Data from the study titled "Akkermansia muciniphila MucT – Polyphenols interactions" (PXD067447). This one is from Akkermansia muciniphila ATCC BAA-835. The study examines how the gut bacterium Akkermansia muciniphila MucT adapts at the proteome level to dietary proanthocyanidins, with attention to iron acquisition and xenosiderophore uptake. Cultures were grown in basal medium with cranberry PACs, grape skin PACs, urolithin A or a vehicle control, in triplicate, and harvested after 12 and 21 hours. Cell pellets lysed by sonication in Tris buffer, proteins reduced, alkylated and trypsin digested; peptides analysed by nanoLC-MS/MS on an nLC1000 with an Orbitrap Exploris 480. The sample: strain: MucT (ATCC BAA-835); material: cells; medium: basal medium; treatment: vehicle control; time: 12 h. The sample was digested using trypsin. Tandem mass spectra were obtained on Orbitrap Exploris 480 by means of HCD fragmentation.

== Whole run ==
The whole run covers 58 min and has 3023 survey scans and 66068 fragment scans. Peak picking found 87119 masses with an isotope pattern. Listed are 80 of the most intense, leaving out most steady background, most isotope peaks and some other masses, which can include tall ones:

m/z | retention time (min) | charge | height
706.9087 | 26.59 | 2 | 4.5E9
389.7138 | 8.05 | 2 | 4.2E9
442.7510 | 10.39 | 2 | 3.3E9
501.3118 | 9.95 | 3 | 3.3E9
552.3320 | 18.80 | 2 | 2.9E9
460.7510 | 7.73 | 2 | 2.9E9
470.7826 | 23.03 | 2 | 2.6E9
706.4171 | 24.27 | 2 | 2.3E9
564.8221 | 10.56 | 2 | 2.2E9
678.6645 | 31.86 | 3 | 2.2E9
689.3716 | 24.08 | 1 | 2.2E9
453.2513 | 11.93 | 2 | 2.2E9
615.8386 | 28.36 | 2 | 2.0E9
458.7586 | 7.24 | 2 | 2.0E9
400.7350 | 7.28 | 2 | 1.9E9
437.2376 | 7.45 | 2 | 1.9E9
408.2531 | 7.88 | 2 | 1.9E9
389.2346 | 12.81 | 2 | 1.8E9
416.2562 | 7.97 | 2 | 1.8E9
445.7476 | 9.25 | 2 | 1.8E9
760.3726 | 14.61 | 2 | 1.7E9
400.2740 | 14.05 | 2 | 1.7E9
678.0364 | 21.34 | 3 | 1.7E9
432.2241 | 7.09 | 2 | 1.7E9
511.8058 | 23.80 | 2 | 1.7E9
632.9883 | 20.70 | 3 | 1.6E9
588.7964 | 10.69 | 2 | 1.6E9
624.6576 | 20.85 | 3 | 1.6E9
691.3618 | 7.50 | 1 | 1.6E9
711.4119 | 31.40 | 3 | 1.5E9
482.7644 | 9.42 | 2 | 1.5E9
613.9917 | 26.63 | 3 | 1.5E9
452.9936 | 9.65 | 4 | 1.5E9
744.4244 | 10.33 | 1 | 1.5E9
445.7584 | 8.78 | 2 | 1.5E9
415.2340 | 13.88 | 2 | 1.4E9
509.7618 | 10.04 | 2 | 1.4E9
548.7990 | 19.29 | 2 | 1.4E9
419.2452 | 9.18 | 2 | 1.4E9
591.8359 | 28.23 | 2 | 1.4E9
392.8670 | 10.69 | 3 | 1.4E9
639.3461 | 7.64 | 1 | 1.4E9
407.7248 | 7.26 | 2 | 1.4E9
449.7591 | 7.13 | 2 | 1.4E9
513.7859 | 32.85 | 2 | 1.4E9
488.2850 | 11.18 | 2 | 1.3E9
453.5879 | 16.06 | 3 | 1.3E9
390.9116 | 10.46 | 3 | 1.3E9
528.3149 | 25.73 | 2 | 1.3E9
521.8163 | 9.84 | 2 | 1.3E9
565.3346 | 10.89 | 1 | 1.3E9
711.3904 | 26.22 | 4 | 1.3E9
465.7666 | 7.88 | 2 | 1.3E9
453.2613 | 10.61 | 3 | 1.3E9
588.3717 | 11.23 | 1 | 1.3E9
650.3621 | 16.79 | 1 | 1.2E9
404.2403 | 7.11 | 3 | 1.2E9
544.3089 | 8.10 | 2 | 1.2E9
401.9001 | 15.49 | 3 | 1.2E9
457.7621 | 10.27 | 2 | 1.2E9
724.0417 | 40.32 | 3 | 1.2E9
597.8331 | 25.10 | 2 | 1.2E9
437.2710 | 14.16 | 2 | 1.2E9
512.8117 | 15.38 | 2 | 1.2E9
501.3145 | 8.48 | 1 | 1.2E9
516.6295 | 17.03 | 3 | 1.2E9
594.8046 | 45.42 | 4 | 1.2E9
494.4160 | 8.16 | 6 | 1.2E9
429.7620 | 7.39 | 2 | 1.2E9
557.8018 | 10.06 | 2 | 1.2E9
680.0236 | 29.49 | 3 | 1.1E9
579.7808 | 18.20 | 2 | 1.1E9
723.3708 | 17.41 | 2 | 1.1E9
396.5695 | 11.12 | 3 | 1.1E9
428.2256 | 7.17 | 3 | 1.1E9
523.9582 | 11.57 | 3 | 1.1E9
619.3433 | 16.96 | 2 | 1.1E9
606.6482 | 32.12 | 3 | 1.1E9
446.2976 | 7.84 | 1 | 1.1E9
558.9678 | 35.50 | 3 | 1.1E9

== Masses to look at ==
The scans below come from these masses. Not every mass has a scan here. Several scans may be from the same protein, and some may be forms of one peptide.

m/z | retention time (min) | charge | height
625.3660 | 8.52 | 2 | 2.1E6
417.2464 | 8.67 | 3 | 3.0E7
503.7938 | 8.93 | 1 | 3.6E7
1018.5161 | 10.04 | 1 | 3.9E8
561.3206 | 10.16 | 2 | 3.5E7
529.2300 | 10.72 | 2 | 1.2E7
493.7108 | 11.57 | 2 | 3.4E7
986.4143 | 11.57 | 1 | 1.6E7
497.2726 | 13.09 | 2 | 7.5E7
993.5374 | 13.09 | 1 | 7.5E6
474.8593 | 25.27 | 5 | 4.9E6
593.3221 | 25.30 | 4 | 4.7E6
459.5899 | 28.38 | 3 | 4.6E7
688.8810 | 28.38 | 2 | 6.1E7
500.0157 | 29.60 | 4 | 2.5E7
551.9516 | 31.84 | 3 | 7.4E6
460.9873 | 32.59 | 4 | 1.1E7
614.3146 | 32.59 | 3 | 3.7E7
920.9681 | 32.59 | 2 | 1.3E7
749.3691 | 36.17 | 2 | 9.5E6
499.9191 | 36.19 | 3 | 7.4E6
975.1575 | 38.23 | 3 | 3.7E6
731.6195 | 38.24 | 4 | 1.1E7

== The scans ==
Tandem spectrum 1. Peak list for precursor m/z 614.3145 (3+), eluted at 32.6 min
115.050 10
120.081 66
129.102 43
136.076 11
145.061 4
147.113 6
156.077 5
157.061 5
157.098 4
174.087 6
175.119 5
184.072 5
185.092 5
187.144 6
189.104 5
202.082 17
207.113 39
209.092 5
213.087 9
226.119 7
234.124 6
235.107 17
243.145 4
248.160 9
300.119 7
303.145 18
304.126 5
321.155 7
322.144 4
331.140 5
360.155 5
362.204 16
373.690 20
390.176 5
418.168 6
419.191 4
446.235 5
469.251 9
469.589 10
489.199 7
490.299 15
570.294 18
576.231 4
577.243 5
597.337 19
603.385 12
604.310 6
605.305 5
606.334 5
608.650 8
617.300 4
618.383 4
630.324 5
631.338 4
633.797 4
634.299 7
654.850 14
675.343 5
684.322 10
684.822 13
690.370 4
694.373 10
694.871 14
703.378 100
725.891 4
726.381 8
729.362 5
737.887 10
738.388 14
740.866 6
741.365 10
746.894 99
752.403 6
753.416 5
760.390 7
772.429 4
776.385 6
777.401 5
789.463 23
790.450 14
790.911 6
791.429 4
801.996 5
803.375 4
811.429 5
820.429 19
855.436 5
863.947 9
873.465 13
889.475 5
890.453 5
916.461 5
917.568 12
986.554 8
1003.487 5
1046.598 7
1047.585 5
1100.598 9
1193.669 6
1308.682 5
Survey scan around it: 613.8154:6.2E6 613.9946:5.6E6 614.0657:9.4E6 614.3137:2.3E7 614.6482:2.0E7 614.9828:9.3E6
Call: GGSFSPDFEKWLKNTK (very high)
Ions assigned:
b2: 115.050
imm F: 120.081
y1-H2O: 129.102
int GS: 145.061
y1: 147.113
int SP-CO: 157.098
a3: 174.087
b3-H2O: 184.072
int SP: 185.092
b3: 202.082
int SF-CO: 207.113
int PD: 213.087
int SF: 235.107
int KN: 243.145
y2: 248.160
int SPD: 300.119
b4-H2O: 331.140
int PDF: 360.155
y3: 362.204
b5-H2O: 418.168
int SFSP: 419.191
int PDFE: 489.199
y4: 490.299
y9++: 597.337
y5: 603.385
y10++: 654.850
y11-H2O++: 694.373
y11-NH3++: 694.871
y11++: 703.378
y12-H2O++: 737.887
y12-NH3++: 738.388
y12++: 746.894
y6-NH3: 772.429
y6: 789.463
int PDFEKW: 803.375
y13-H2O++: 811.429
y13++: 820.429
y14-NH3++: 855.436
y14++: 863.947
y8: 1046.598
y9: 1193.669

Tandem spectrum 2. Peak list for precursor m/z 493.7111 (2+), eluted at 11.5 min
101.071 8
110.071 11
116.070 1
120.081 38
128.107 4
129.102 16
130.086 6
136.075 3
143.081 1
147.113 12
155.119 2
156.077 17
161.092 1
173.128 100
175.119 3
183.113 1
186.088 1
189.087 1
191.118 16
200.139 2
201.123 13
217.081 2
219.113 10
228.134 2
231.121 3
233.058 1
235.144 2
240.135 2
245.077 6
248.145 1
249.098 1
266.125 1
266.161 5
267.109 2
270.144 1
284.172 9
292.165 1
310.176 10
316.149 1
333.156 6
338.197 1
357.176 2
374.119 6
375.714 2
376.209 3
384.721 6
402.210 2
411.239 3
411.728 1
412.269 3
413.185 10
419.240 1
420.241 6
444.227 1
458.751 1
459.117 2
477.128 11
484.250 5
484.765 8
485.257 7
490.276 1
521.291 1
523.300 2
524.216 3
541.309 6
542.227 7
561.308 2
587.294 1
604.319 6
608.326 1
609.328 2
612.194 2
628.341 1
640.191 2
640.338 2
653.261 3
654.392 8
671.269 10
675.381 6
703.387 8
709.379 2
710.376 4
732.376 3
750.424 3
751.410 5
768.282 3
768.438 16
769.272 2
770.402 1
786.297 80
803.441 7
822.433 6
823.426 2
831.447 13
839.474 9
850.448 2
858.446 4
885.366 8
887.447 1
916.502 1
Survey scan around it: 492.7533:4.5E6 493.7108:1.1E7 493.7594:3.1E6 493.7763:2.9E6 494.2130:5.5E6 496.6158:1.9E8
Call: TVDEECYK (very high)
Ions assigned:
y1-H2O: 129.102
y1-NH3: 130.086
imm Y: 136.075
y1: 147.113
a2: 173.128
b2-H2O: 183.113
b2: 201.123
int DE-CO: 217.081
int EC: 233.058
int DE: 245.077
y2-H2O: 292.165
y2: 310.176
b3: 316.149
int DEE: 374.119
y3: 413.185
int DEEC: 477.128
y4-H2O: 524.216
y4: 542.227
y5-H2O: 653.261
y5: 671.269
y6-H2O: 768.282
y6-NH3: 769.272
y6: 786.297
y7: 885.366

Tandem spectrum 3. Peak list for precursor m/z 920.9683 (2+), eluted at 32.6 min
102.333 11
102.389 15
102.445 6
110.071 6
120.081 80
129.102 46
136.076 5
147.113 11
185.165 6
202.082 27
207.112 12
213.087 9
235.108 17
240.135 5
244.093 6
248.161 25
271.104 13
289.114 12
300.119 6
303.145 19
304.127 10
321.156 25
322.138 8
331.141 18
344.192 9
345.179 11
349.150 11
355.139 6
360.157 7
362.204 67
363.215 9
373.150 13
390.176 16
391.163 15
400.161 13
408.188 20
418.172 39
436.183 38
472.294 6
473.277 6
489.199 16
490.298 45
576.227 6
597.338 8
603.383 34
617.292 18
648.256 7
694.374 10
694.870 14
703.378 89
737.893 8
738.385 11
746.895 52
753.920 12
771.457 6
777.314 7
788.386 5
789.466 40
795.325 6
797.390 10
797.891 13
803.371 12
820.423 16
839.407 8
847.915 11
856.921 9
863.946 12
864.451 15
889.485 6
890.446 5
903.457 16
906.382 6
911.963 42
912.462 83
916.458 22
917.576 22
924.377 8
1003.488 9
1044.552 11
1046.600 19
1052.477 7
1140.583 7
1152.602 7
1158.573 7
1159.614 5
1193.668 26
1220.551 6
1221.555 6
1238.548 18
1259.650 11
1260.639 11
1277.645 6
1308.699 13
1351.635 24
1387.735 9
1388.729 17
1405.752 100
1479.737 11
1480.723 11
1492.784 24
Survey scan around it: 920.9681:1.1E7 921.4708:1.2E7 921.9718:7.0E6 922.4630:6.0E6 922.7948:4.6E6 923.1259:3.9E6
Same neutral mass as scan 1, in a different charge state and at about the same time. Recurring here: scan 1's y6, y8, y9, y9++, y11++, y12++, y13++ and y14++.
Call: GGSFSPDFEKWLKNTK (very high)
Ions assigned:
imm F: 120.081
y1-H2O: 129.102
y1: 147.113
b3: 202.082
int SF-CO: 207.112
int PD: 213.087
int SF: 235.108
y2: 248.161
int SPD: 300.119
int SFS-H2O: 304.127
a4: 321.156
int SFS: 322.138
b4-H2O: 331.141
y3-H2O: 344.192
y3-NH3: 345.179
b4: 349.150
int PDF: 360.157
y3: 362.204
a5: 408.188
b5-H2O: 418.172
b5: 436.183
y4-H2O: 472.294
y4-NH3: 473.277
int PDFE: 489.199
y4: 490.298
y9++: 597.338
y5: 603.383
int PDFEK: 617.292
b7: 648.256
y11-H2O++: 694.374
y11-NH3++: 694.870
y11++: 703.378
y12-H2O++: 737.893
y12-NH3++: 738.385
y12++: 746.895
y6-H2O: 771.457
b8-H2O: 777.314
b14-H2O++: 788.386
y6: 789.466
b8: 795.325
b14++: 797.390
b14++ isotope: 797.891
int PDFEKW: 803.371
y13++: 820.423
b15-NH3++: 839.407
b15++: 847.915
y14++: 863.946
y14++ isotope: 864.451
precursor-H2O++: 911.963
precursor-NH3++: 912.462
b9: 924.377
y8: 1046.600
b10: 1052.477
y9: 1193.668
b11-H2O: 1220.551
b11-H2O isotope: 1221.555
b11: 1238.548
y10: 1308.699
b12: 1351.635
y11-H2O: 1387.735
y11-NH3: 1388.729
y11: 1405.752
b13: 1479.737
y12: 1492.784

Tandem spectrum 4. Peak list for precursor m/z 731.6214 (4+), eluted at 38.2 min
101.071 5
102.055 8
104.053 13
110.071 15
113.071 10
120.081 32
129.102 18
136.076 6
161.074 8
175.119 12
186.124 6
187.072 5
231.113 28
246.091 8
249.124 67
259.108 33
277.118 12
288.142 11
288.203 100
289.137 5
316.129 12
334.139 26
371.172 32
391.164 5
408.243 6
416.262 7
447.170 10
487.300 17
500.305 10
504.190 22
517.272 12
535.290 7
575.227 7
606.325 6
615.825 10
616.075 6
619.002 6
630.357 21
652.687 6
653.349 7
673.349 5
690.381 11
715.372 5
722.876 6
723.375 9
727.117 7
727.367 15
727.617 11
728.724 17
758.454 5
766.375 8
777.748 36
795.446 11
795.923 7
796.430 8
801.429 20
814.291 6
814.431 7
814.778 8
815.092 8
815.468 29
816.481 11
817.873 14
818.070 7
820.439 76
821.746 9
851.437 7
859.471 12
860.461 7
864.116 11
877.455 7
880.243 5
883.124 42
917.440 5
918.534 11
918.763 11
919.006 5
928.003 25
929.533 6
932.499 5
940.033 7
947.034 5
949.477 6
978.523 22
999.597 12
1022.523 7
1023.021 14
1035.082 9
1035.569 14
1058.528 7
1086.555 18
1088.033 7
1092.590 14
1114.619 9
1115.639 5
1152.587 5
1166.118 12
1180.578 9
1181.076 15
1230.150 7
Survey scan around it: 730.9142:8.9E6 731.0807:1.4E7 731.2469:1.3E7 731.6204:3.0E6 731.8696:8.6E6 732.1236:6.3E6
Call: EFGMGAFDLTHQGRYVDALGKLNDLR (very high)
Ions assigned:
imm Q: 101.071
a1: 102.055
imm M: 104.053
imm H: 110.071
imm F: 120.081
imm Y: 136.076
y1: 175.119
int GK: 186.124
int DA: 187.072
int GMG: 246.091
a2: 249.124
b2-H2O: 259.108
b2: 277.118
y2: 288.203
b3-H2O: 316.129
b3: 334.139
int GAFD: 391.164
y7++: 408.243
b4-H2O: 447.170
y9++: 500.305
b5-H2O: 504.190
y4: 517.272
b6-H2O: 575.227
y16+++: 619.002
y5: 630.357
y17+++: 652.687
y18+++: 690.381
precursor-H2O++++: 727.117
precursor-NH3++++: 727.367
precursor-NH3++++ isotope: 727.617
y19+++: 728.724
y6: 758.454
y20+++: 777.748
y14++: 795.446
y21+++: 801.429
y7: 815.468
y22+++: 820.439
y15++: 859.471
y23+++: 864.116
y24+++: 883.124
y16-H2O++: 919.006
y16++: 928.003
y17++: 978.523
y9: 999.597
y18++: 1035.082
y19++: 1092.590
y10: 1114.619
y20++: 1166.118
y22++: 1230.150

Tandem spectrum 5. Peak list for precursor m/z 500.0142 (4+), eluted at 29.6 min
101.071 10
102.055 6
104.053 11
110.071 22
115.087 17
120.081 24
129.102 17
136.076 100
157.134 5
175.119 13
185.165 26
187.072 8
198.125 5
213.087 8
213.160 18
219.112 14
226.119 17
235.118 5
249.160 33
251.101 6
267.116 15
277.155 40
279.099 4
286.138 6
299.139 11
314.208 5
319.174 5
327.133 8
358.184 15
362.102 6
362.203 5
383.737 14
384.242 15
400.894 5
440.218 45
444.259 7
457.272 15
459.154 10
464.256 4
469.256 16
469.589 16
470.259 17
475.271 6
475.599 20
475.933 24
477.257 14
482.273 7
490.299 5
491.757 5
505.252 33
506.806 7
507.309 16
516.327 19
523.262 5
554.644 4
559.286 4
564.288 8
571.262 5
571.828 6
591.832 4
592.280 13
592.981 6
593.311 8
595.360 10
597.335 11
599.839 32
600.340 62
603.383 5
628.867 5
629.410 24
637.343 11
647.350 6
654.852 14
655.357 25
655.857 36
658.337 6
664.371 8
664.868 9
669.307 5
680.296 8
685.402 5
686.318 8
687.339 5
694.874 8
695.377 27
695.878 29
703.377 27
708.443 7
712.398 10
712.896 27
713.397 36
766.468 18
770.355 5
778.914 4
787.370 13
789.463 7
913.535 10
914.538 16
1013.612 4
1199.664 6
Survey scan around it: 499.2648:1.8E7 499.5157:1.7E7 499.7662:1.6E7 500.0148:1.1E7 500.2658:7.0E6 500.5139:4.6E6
Relative to scan 3, this peptide measures about 156.11 Da heavier. Recurring here: scan 3's y3, y4, y5, y6, y9++ and y11++. Moved by the same mass: that scan's b3 to 358.184 (b4 here), b4 to 505.252 (b5 here), b5 to 592.280 (b6 here).
Call: RGGSFSPDFEKWLKNTK (high)
Ions assigned:
imm E: 102.055
imm F: 120.081
y1-H2O: 129.102
b4: 358.184
y3: 362.203
y11+++: 469.256
y11+++ isotope: 469.589
a5: 477.257
y4: 490.299
b5: 505.252
a6: 564.288
b6: 592.280
y9++: 597.335
y5: 603.383
y10++: 654.852
y11++: 703.377
y6: 789.463
Another precursor seems to contribute: PRDIIILECTEAK/3 at m/z 500.94, with b4 482.273, b5 595.360, y6 680.296, b6 708.443

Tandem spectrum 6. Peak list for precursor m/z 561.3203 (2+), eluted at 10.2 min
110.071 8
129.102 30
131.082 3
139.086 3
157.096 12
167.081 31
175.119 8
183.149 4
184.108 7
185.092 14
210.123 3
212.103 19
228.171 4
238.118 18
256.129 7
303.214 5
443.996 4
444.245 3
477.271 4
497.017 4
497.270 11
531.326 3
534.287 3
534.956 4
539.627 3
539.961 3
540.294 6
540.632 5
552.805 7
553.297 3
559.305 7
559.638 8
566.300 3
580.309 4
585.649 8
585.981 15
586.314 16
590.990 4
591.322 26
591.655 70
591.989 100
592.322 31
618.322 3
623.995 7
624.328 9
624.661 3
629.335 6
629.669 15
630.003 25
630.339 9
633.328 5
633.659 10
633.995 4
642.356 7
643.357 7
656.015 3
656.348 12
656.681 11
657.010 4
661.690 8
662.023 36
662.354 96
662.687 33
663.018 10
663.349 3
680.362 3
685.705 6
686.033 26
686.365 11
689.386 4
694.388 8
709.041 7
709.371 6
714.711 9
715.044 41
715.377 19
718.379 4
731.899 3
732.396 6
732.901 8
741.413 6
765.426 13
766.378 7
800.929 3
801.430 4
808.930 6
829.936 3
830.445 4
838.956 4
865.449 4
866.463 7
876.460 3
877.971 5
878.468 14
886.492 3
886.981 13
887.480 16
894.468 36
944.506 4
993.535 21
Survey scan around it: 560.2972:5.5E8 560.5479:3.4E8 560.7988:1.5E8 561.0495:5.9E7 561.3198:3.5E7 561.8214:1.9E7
Call: KVEAYLDRK (high)
Ions assigned:
y1-H2O: 129.102
b2: 228.171
y2: 303.214
y8++: 497.270
y4: 531.326
precursor-NH3++: 552.805
y5: 694.388
y6: 765.426
y7-H2O: 876.460
y7: 894.468
y8: 993.535

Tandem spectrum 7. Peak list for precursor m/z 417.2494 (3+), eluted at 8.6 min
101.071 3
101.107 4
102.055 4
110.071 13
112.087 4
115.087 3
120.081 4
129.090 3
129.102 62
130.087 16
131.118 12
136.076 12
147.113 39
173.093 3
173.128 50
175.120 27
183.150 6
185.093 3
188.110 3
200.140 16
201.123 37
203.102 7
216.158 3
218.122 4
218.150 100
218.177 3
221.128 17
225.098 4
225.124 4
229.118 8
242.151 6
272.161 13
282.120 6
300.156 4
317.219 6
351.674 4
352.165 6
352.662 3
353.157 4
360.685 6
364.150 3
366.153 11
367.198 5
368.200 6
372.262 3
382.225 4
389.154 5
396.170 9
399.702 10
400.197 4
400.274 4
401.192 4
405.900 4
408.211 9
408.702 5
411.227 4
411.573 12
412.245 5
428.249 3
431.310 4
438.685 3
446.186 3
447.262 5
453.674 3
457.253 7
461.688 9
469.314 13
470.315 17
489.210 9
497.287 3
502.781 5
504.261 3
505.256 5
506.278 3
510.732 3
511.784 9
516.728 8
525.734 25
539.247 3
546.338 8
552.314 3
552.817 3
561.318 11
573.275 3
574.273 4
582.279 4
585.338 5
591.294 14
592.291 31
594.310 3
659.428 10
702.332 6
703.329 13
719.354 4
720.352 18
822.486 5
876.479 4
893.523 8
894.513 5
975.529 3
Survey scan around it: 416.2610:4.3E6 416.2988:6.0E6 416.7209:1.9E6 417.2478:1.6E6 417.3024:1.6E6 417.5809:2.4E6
Against scan 6, this peptide measures about 128.10 Da heavier. Shifted by that mass, divided by the ion's charge: scan 6's y2 to 431.310 (y3 here), y4 to 659.428 (y5 here), y5 to 822.486 (y6 here), y6 to 893.523 (y7 here), y8++ to 561.318 (y9++ here).
Call: KVEAYLDRKK (very high)
Ions assigned:
a1: 101.107
imm E: 102.055
imm R-NH3: 112.087
y1-H2O: 129.102
y1-NH3: 130.087
imm Y: 136.076
y1: 147.113
y3++: 216.158
b4-NH3: 411.227
precursor-NH3+++: 411.573
b4: 428.249
y3: 431.310
y7++: 447.262
y8-H2O++: 502.781
y8++: 511.784
y4: 546.338
b9++: 552.314
b9++ isotope: 552.817
y9++: 561.318
y5: 659.428
y6: 822.486
y7: 893.523
b8: 975.529

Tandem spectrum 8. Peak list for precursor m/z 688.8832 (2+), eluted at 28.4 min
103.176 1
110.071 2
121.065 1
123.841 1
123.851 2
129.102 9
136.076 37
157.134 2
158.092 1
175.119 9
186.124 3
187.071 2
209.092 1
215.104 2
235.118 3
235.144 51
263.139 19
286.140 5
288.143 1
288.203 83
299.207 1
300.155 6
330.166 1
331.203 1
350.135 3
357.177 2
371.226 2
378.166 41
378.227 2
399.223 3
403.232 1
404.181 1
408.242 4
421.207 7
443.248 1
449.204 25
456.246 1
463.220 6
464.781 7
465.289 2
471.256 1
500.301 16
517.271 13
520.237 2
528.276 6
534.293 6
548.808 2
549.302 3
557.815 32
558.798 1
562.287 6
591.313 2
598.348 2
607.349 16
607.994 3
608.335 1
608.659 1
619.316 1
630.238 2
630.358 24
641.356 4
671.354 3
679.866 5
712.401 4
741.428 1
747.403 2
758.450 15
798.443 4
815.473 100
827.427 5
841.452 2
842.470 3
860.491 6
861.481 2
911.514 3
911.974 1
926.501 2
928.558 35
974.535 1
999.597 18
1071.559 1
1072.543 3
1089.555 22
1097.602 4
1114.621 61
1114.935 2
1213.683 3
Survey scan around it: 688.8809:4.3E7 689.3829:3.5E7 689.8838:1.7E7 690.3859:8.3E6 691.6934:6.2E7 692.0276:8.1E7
Relative to scan 4, this peptide measures about 1546.70 Da lighter. Shared peaks include scan 4's y4, y5, y6, y7, y7++, y9, y9++ and y10.
Call: YVDALGKLNDLR (very high)
Ions assigned:
imm Y: 136.076
y1-NH3: 158.092
y1: 175.119
int GK: 186.124
int DA: 187.071
int VD: 215.104
a2: 235.144
b2: 263.139
int VDA: 286.140
y2: 288.203
int LGK: 299.207
int DAL: 300.155
int DALG: 357.177
b3: 378.166
int VDAL: 399.223
y3: 403.232
y7++: 408.242
a4: 421.207
b4: 449.204
int LNDL: 456.246
y8++: 464.781
int KLND: 471.256
y9++: 500.301
y4: 517.271
a5: 534.293
y10-H2O++: 548.808
y10-NH3++: 549.302
y10++: 557.815
b5: 562.287
y11-H2O++: 598.348
y11++: 607.349
y5: 630.358
y6-NH3: 741.428
b7: 747.403
y6: 758.450
y7-NH3: 798.443
y7: 815.473
b8-H2O: 842.470
b8: 860.491
y8: 928.558
b9: 974.535
y9: 999.597
b10: 1089.555
y10-NH3: 1097.602
y10: 1114.621
y11: 1213.683

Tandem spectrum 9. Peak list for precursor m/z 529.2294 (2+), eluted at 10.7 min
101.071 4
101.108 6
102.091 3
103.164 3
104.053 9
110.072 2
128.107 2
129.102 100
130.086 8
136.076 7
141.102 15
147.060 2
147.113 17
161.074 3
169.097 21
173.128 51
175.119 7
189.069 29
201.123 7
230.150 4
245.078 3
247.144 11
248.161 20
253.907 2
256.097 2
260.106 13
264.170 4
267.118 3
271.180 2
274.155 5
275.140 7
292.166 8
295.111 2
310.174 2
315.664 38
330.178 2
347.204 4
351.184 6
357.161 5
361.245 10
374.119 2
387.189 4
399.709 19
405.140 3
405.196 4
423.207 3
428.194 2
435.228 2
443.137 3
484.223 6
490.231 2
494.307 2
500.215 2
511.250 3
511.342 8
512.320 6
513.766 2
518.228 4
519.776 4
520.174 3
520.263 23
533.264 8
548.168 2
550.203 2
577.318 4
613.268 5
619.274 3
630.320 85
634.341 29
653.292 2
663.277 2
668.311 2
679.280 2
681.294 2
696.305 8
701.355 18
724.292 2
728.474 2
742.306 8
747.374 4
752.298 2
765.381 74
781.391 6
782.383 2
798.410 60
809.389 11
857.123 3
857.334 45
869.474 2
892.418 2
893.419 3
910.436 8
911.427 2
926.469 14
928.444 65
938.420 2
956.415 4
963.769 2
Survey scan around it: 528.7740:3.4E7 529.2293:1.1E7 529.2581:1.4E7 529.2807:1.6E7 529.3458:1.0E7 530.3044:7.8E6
Compared with scan 2, the neutral mass is about 71.04 Da heavier. The peaks in common include scan 2's b2, y1 and y2. Shifted by that mass: that scan's y3 to 484.223, y4 to 613.268, y5 to 742.306, y6 to 857.334, y7 to 956.415.
Call: TVDEEC(+71.04)YK (moderate)
Ions assigned:
imm K: 101.108
y1-H2O: 129.102
y1-NH3: 130.086
imm Y: 136.076
y1: 147.113
a2: 173.128
b2: 201.123
y2-H2O: 292.166
y2: 310.174
y3: 484.223
y4: 613.268
y5-H2O: 724.292
y5: 742.306
y6: 857.334
y7: 956.415

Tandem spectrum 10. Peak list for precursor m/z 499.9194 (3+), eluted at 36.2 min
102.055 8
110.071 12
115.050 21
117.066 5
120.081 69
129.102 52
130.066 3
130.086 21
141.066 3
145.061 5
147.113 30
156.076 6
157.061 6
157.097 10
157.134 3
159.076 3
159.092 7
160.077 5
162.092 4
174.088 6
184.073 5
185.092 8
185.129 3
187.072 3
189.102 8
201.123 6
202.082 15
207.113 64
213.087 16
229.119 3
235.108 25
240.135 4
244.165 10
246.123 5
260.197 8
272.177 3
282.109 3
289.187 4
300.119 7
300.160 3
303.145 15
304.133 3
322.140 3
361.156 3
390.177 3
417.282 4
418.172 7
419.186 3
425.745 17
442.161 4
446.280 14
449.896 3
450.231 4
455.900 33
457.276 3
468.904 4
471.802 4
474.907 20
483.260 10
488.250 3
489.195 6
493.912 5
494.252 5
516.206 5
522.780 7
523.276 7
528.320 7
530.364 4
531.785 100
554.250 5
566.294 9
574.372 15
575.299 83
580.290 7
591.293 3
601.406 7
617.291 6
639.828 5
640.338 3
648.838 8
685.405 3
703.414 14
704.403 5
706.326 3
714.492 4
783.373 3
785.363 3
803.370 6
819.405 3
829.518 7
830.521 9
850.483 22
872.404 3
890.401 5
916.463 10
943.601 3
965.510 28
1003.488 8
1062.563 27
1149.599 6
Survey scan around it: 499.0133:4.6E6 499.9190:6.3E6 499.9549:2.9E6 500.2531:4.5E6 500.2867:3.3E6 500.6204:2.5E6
Relative to scan 1, this peptide measures about 343.19 Da lighter. Recurring here: scan 1's b2, b3 and y1. Shifted by that mass, divided by the ion's charge: that scan's y5 to 260.197 (y2 here), y6 to 446.280 (y3 here), y8 to 703.414 (y5 here), y9 to 850.483 (y6 here), y9++ to 425.745 (y6++ here).
Call: GGSFSPDFEKWLK (very high)
Ions assigned:
imm E: 102.055
b2: 115.050
int GS-CO: 117.066
imm F: 120.081
y1-H2O: 129.102
y1-NH3: 130.086
int GS: 145.061
y1: 147.113
int SP-CO: 157.097
imm W: 159.092
a3: 174.088
b3-H2O: 184.073
int SP: 185.092
b3: 202.082
int SF-CO: 207.113
int PD: 213.087
int SF: 235.108
y2: 260.197
int SPD-H2O: 282.109
int SPD: 300.119
int SFS: 322.140
b5-H2O: 418.172
y6++: 425.745
y3: 446.280
y7++: 483.260
int PDFE: 489.195
precursor-H2O+++: 493.912
y8-H2O++: 522.780
y8-NH3++: 523.276
y8++: 531.785
y9-H2O++: 566.294
y4: 574.372
y9++: 575.299
int FEKW: 591.293
int PDFEK: 617.291
y10-H2O++: 639.828
y10++: 648.838
y5-H2O: 685.405
y5: 703.414
int PDFEKW: 803.370
y6: 850.483
y7: 965.510
y8: 1062.563
y9: 1149.599

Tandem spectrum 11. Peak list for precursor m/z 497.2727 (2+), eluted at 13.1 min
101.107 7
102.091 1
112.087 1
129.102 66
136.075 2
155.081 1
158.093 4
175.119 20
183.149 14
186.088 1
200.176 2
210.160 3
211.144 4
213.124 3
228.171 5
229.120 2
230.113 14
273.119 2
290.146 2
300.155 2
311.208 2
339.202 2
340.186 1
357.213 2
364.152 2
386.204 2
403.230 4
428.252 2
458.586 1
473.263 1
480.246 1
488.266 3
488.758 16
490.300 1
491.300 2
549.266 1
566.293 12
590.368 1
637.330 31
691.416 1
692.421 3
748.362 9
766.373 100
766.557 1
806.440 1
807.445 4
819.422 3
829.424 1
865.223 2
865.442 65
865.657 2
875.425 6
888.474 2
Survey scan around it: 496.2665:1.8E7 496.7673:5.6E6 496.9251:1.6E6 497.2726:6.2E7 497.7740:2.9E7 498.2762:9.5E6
Relative to scan 6, this peptide measures about 128.10 Da lighter. Recurring here: that scan's b2. Moved by the same mass: scan 6's y2 to 175.119 (y1 here), y4 to 403.230 (y3 here), y5 to 566.293 (y4 here), y6 to 637.330 (y5 here), y7 to 766.373 (y6 here).
Call: KVEAYLDR (very high)
Ions assigned:
a1: 101.107
imm R-NH3: 112.087
imm Y: 136.075
y1-NH3: 158.093
y1: 175.119
a2: 200.176
b2-H2O: 210.160
b2-NH3: 211.144
b2: 228.171
int VE: 229.120
y2-NH3: 273.119
y2: 290.146
int VEA: 300.155
b3-H2O: 339.202
b3-NH3: 340.186
b3: 357.213
int EAY: 364.152
y3-NH3: 386.204
y3: 403.230
b4: 428.252
precursor-H2O++: 488.266
precursor-NH3++: 488.758
y4-NH3: 549.266
y4: 566.293
y5: 637.330
y6-H2O: 748.362
y6: 766.373
b7: 819.422
y7: 865.442

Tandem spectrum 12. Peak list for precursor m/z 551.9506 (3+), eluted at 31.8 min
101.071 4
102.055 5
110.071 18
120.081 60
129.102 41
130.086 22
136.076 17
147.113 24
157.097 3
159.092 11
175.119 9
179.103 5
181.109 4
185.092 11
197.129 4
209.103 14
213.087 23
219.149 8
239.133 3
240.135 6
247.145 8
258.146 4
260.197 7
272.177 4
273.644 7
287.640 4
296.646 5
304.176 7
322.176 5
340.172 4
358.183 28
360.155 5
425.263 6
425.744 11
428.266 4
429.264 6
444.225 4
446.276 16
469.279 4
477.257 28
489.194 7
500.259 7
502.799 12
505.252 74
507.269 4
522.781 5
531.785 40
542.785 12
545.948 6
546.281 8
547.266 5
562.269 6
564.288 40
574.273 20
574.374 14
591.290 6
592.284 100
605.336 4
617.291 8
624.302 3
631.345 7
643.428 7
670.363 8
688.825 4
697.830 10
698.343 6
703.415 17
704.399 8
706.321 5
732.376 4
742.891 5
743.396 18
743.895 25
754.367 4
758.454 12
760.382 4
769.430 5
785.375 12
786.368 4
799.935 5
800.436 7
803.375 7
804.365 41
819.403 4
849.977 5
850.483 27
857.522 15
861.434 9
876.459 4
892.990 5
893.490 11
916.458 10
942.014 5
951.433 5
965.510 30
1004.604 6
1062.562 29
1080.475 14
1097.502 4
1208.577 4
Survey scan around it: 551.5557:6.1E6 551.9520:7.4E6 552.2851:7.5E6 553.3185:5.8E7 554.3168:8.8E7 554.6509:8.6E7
Relative to scan 10, the neutral mass is about 156.09 Da heavier. Shared peaks include that scan's y3, y4, y5, y6, y6++, y7, y8 and y8++. Moved by the same mass: that scan's b3 to 358.183 (b4 here).
Call: RGGSFSPDFEKWLK (very high)
Ions assigned:
imm E: 102.055
imm F: 120.081
y1-H2O: 129.102
y1-NH3: 130.086
y1: 147.113
int SP-CO: 157.097
imm W: 159.092
int SP: 185.092
int PD: 213.087
int EK-H2O: 240.135
int EK: 258.146
y2: 260.197
b6-H2O++: 287.640
b6++: 296.646
b4-H2O: 340.172
b4: 358.183
int PDF: 360.155
y6++: 425.744
y3-H2O: 428.266
int EKW: 444.225
y3: 446.276
a5: 477.257
b5: 505.252
y8-H2O++: 522.781
y8++: 531.785
precursor-H2O+++: 545.948
precursor-NH3+++: 546.281
a6: 564.288
b6-H2O: 574.273
y4: 574.374
int FEKW: 591.290
b6: 592.284
int PDFEK: 617.291
b12-H2O++: 688.825
b12++: 697.830
y5: 703.415
b13++: 754.367
int PDFEKW: 803.375
b8: 804.365
y6: 850.483
b9: 951.433
y7: 965.510
y8: 1062.562
b10: 1080.475
b11: 1208.577

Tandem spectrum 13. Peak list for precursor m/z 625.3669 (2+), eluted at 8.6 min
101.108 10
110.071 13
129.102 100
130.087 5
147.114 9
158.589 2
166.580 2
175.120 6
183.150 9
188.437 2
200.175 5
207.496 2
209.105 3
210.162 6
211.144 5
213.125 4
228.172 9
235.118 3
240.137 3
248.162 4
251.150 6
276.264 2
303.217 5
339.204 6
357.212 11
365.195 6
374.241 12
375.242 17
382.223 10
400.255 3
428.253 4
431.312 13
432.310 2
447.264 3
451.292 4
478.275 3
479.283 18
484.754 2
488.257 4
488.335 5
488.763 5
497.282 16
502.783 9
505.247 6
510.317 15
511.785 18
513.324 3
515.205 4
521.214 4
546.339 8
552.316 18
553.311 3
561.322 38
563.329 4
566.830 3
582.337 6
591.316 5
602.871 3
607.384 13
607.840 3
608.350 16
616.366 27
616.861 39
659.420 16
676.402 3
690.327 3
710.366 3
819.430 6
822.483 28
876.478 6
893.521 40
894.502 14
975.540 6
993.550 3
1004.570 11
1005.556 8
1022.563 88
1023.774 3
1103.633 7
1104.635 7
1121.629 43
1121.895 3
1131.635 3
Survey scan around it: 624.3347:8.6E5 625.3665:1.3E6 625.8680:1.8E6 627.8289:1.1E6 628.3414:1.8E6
Same neutral mass as scan 7, in a different charge state and at about the same time. Recurring here: scan 7's y3, y4, y5, y6, y7, y7++, y8++ and y9++.
Call: KVEAYLDRKK (very high)
Ions assigned:
a1: 101.108
y1-H2O: 129.102
y1-NH3: 130.087
y1: 147.114
a2: 200.175
b2-H2O: 210.162
b2-NH3: 211.144
b2: 228.172
b3-H2O: 339.204
b3: 357.212
a4: 400.255
b4: 428.253
y3: 431.312
y7++: 447.264
b8++: 488.257
y8-H2O++: 502.783
y8++: 511.785
y4: 546.339
b9++: 552.316
y9++: 561.322
b5: 591.316
precursor-H2O++: 616.366
precursor-NH3++: 616.861
y5: 659.420
b7: 819.430
y6: 822.483
y7-NH3: 876.478
y7: 893.521
b8: 975.540
y8-H2O: 1004.570
y8-NH3: 1005.556
y8: 1022.563
b9: 1103.633
b9 isotope: 1104.635
y9: 1121.629

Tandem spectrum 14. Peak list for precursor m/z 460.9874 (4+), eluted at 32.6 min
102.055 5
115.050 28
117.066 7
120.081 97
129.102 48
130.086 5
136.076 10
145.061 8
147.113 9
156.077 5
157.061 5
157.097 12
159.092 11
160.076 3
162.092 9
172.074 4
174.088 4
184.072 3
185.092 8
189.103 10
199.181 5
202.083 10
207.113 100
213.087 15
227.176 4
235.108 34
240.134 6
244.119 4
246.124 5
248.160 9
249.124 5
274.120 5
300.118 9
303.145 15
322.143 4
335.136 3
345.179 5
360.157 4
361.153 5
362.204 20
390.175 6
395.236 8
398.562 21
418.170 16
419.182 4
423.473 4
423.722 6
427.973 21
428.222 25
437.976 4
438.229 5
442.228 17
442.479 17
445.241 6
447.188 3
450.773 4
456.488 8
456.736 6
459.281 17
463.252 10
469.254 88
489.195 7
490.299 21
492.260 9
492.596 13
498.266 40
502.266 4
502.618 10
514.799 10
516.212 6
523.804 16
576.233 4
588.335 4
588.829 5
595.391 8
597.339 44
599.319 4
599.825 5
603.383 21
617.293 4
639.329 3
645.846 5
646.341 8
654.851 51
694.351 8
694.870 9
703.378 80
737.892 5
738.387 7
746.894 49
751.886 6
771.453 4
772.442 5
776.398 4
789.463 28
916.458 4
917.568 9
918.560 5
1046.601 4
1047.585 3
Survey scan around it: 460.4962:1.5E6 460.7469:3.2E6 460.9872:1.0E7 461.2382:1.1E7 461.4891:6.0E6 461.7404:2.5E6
Same neutral mass as scan 1, at another charge and at about the same time. The peaks in common include that scan's y4, y5, y6, y8, y9++, y10++, y11++ and y12++.
Call: GGSFSPDFEKWLKNTK (very high)
Ions assigned:
imm E: 102.055
b2: 115.050
int GS-CO: 117.066
imm F: 120.081
y1-H2O: 129.102
y1-NH3: 130.086
int GS: 145.061
y1: 147.113
int SP-CO: 157.097
imm W: 159.092
a3: 174.088
b3-H2O: 184.072
int SP: 185.092
b3: 202.083
int SF-CO: 207.113
int PD: 213.087
int SF: 235.108
y2: 248.160
int SPD: 300.118
int SFS: 322.143
y3-NH3: 345.179
int PDF: 360.157
y3: 362.204
y6++: 395.236
y9+++: 398.562
b5-H2O: 418.170
int FSPD: 447.188
y7-NH3++: 450.773
precursor-H2O++++: 456.488
precursor-H2O++++ isotope: 456.736
y7++: 459.281
y11+++: 469.254
int PDFE: 489.195
y4: 490.299
y12+++: 498.266
y8-H2O++: 514.799
y8++: 523.804
y9-H2O++: 588.335
y9-NH3++: 588.829
y9++: 597.339
y5: 603.383
int PDFEK: 617.293
y10-H2O++: 645.846
y10-NH3++: 646.341
y10++: 654.851
y11-NH3++: 694.870
y11++: 703.378
y12-H2O++: 737.892
y12-NH3++: 738.387
y12++: 746.894
y6-H2O: 771.453
y6-NH3: 772.442
y6: 789.463
y8: 1046.601

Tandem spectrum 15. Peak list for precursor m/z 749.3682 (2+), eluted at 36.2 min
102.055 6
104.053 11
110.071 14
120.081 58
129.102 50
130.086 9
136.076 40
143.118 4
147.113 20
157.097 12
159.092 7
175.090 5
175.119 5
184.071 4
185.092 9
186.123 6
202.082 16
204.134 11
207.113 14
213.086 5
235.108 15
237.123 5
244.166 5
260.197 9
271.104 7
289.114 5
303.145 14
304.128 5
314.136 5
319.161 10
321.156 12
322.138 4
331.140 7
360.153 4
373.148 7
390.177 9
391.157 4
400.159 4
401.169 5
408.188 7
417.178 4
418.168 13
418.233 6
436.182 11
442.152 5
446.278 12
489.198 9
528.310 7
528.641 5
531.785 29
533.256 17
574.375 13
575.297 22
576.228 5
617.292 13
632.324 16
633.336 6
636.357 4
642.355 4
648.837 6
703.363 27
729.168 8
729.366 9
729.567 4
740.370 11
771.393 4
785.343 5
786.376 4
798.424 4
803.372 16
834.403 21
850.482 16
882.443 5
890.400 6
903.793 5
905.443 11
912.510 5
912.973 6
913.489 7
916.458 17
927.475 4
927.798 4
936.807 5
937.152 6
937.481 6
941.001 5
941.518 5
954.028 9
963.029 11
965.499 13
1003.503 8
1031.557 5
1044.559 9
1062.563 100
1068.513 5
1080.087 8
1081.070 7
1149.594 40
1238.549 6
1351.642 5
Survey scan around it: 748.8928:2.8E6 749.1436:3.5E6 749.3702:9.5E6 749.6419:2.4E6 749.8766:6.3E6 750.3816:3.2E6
Same neutral mass as scan 10, in a different charge state and at about the same time. Recurring here: that scan's y4, y6, y7, y8, y8++, y9, y9++ and y10++.
Call: GGSFSPDFEKWLK (high)
Ions assigned:
imm E: 102.055
imm F: 120.081
y1-H2O: 129.102
y1-NH3: 130.086
y1: 147.113
imm W: 159.092
b3-H2O: 184.071
b3: 202.082
y2: 260.197
int SFS-H2O: 304.128
int SFS: 322.138
b4-H2O: 331.140
int PDF: 360.153
a5: 408.188
b5-H2O: 418.168
b5: 436.182
y3: 446.278
int PDFE: 489.198
y8++: 531.785
y4: 574.375
y9++: 575.297
int PDFEK: 617.292
y10++: 648.837
precursor-H2O++: 740.370
int PDFEKW: 803.372
y6: 850.482
y7: 965.499
y8-H2O: 1044.559
y8: 1062.563
y9: 1149.594
b11: 1238.549
b12: 1351.642

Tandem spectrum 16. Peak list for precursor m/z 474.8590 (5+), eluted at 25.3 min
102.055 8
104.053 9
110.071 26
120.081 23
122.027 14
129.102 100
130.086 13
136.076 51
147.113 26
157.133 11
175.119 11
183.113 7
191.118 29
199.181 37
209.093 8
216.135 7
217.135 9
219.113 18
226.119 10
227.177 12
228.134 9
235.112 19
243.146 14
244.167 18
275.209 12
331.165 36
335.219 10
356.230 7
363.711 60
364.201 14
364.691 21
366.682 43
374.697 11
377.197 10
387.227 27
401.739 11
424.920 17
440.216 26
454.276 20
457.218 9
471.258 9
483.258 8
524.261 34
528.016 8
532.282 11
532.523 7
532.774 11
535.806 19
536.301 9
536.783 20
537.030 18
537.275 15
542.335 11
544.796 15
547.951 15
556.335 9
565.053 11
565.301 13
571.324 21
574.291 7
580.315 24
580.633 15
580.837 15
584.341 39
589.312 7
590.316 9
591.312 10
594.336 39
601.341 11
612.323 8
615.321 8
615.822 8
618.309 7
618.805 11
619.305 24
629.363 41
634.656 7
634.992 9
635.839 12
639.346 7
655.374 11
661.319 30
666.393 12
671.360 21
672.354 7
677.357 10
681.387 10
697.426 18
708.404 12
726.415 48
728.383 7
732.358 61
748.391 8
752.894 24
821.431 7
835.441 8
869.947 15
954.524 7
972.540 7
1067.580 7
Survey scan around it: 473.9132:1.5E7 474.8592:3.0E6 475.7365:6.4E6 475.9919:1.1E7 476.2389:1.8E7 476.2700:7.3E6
Call: LLNKYPHYAEAYVRDYVKK (very high)
Ions assigned:
imm E: 102.055
imm H: 110.071
y1-H2O: 129.102
y1-NH3: 130.086
imm Y: 136.076
y1: 147.113
a2: 199.181
b2: 227.177
y2: 275.209
int LNK: 356.230
y7++: 454.276
precursor-H2O^5: 471.258
y8++: 535.806
y13+++: 547.951
y9++: 571.324
b10++: 615.321
b10++ isotope: 615.822
y15+++: 634.656
y15+++ isotope: 634.992
y10++: 635.839
y11++: 671.360
y16+++: 677.357
b12++: 732.358
y12++: 752.894
y13++: 821.431
y14++: 869.947

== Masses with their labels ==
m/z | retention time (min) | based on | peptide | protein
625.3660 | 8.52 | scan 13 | KVEAYLDRKK | Uncharacterized protein (B2UPP3)
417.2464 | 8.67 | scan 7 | KVEAYLDRKK | Uncharacterized protein (B2UPP3)
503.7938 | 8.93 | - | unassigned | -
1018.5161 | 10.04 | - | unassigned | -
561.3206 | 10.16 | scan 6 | KVEAYLDRK | Uncharacterized protein (B2UPP3)
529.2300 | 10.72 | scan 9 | TVDEEC(+71.04)YK (uncertain) | Uncharacterized protein (B2UPP3), if the peptide is right
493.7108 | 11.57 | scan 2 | TVDEECYK | Uncharacterized protein (B2UPP3)
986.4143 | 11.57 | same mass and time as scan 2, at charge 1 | TVDEECYK | Uncharacterized protein (B2UPP3)
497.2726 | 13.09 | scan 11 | KVEAYLDR | Uncharacterized protein (B2UPP3)
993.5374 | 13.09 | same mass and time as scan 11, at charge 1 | KVEAYLDR | Uncharacterized protein (B2UPP3)
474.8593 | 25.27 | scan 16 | LLNKYPHYAEAYVRDYVKK | Uncharacterized protein (B2UPP3)
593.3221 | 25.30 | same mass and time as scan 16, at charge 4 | LLNKYPHYAEAYVRDYVKK | Uncharacterized protein (B2UPP3)
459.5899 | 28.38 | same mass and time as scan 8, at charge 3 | YVDALGKLNDLR | Uncharacterized protein (B2UPP3)
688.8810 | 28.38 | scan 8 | YVDALGKLNDLR | Uncharacterized protein (B2UPP3)
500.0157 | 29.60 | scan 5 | RGGSFSPDFEKWLKNTK | Uncharacterized protein (B2UPP3)
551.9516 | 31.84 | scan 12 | RGGSFSPDFEKWLK | Uncharacterized protein (B2UPP3)
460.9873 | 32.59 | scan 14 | GGSFSPDFEKWLKNTK | Uncharacterized protein (B2UPP3)
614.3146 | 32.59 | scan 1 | GGSFSPDFEKWLKNTK | Uncharacterized protein (B2UPP3)
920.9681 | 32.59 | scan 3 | GGSFSPDFEKWLKNTK | Uncharacterized protein (B2UPP3)
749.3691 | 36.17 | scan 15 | GGSFSPDFEKWLK | Uncharacterized protein (B2UPP3)
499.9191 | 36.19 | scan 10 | GGSFSPDFEKWLK | Uncharacterized protein (B2UPP3)
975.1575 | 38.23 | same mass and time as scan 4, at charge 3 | EFGMGAFDLTHQGRYVDALGKLNDLR | Uncharacterized protein (B2UPP3)
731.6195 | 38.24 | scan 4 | EFGMGAFDLTHQGRYVDALGKLNDLR | Uncharacterized protein (B2UPP3)

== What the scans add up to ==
- Scans 1, 2, 3, 4, 5, 6, 7, 8, 10, 11, 12, 13, 14, 15 and 16: 11 peptides of Uncharacterized protein (Amuc_2112, B2UPP3). These scans cover residues 264-299, 347-372 and 400-417 of its 969 residues. Scan 9 may belong here too.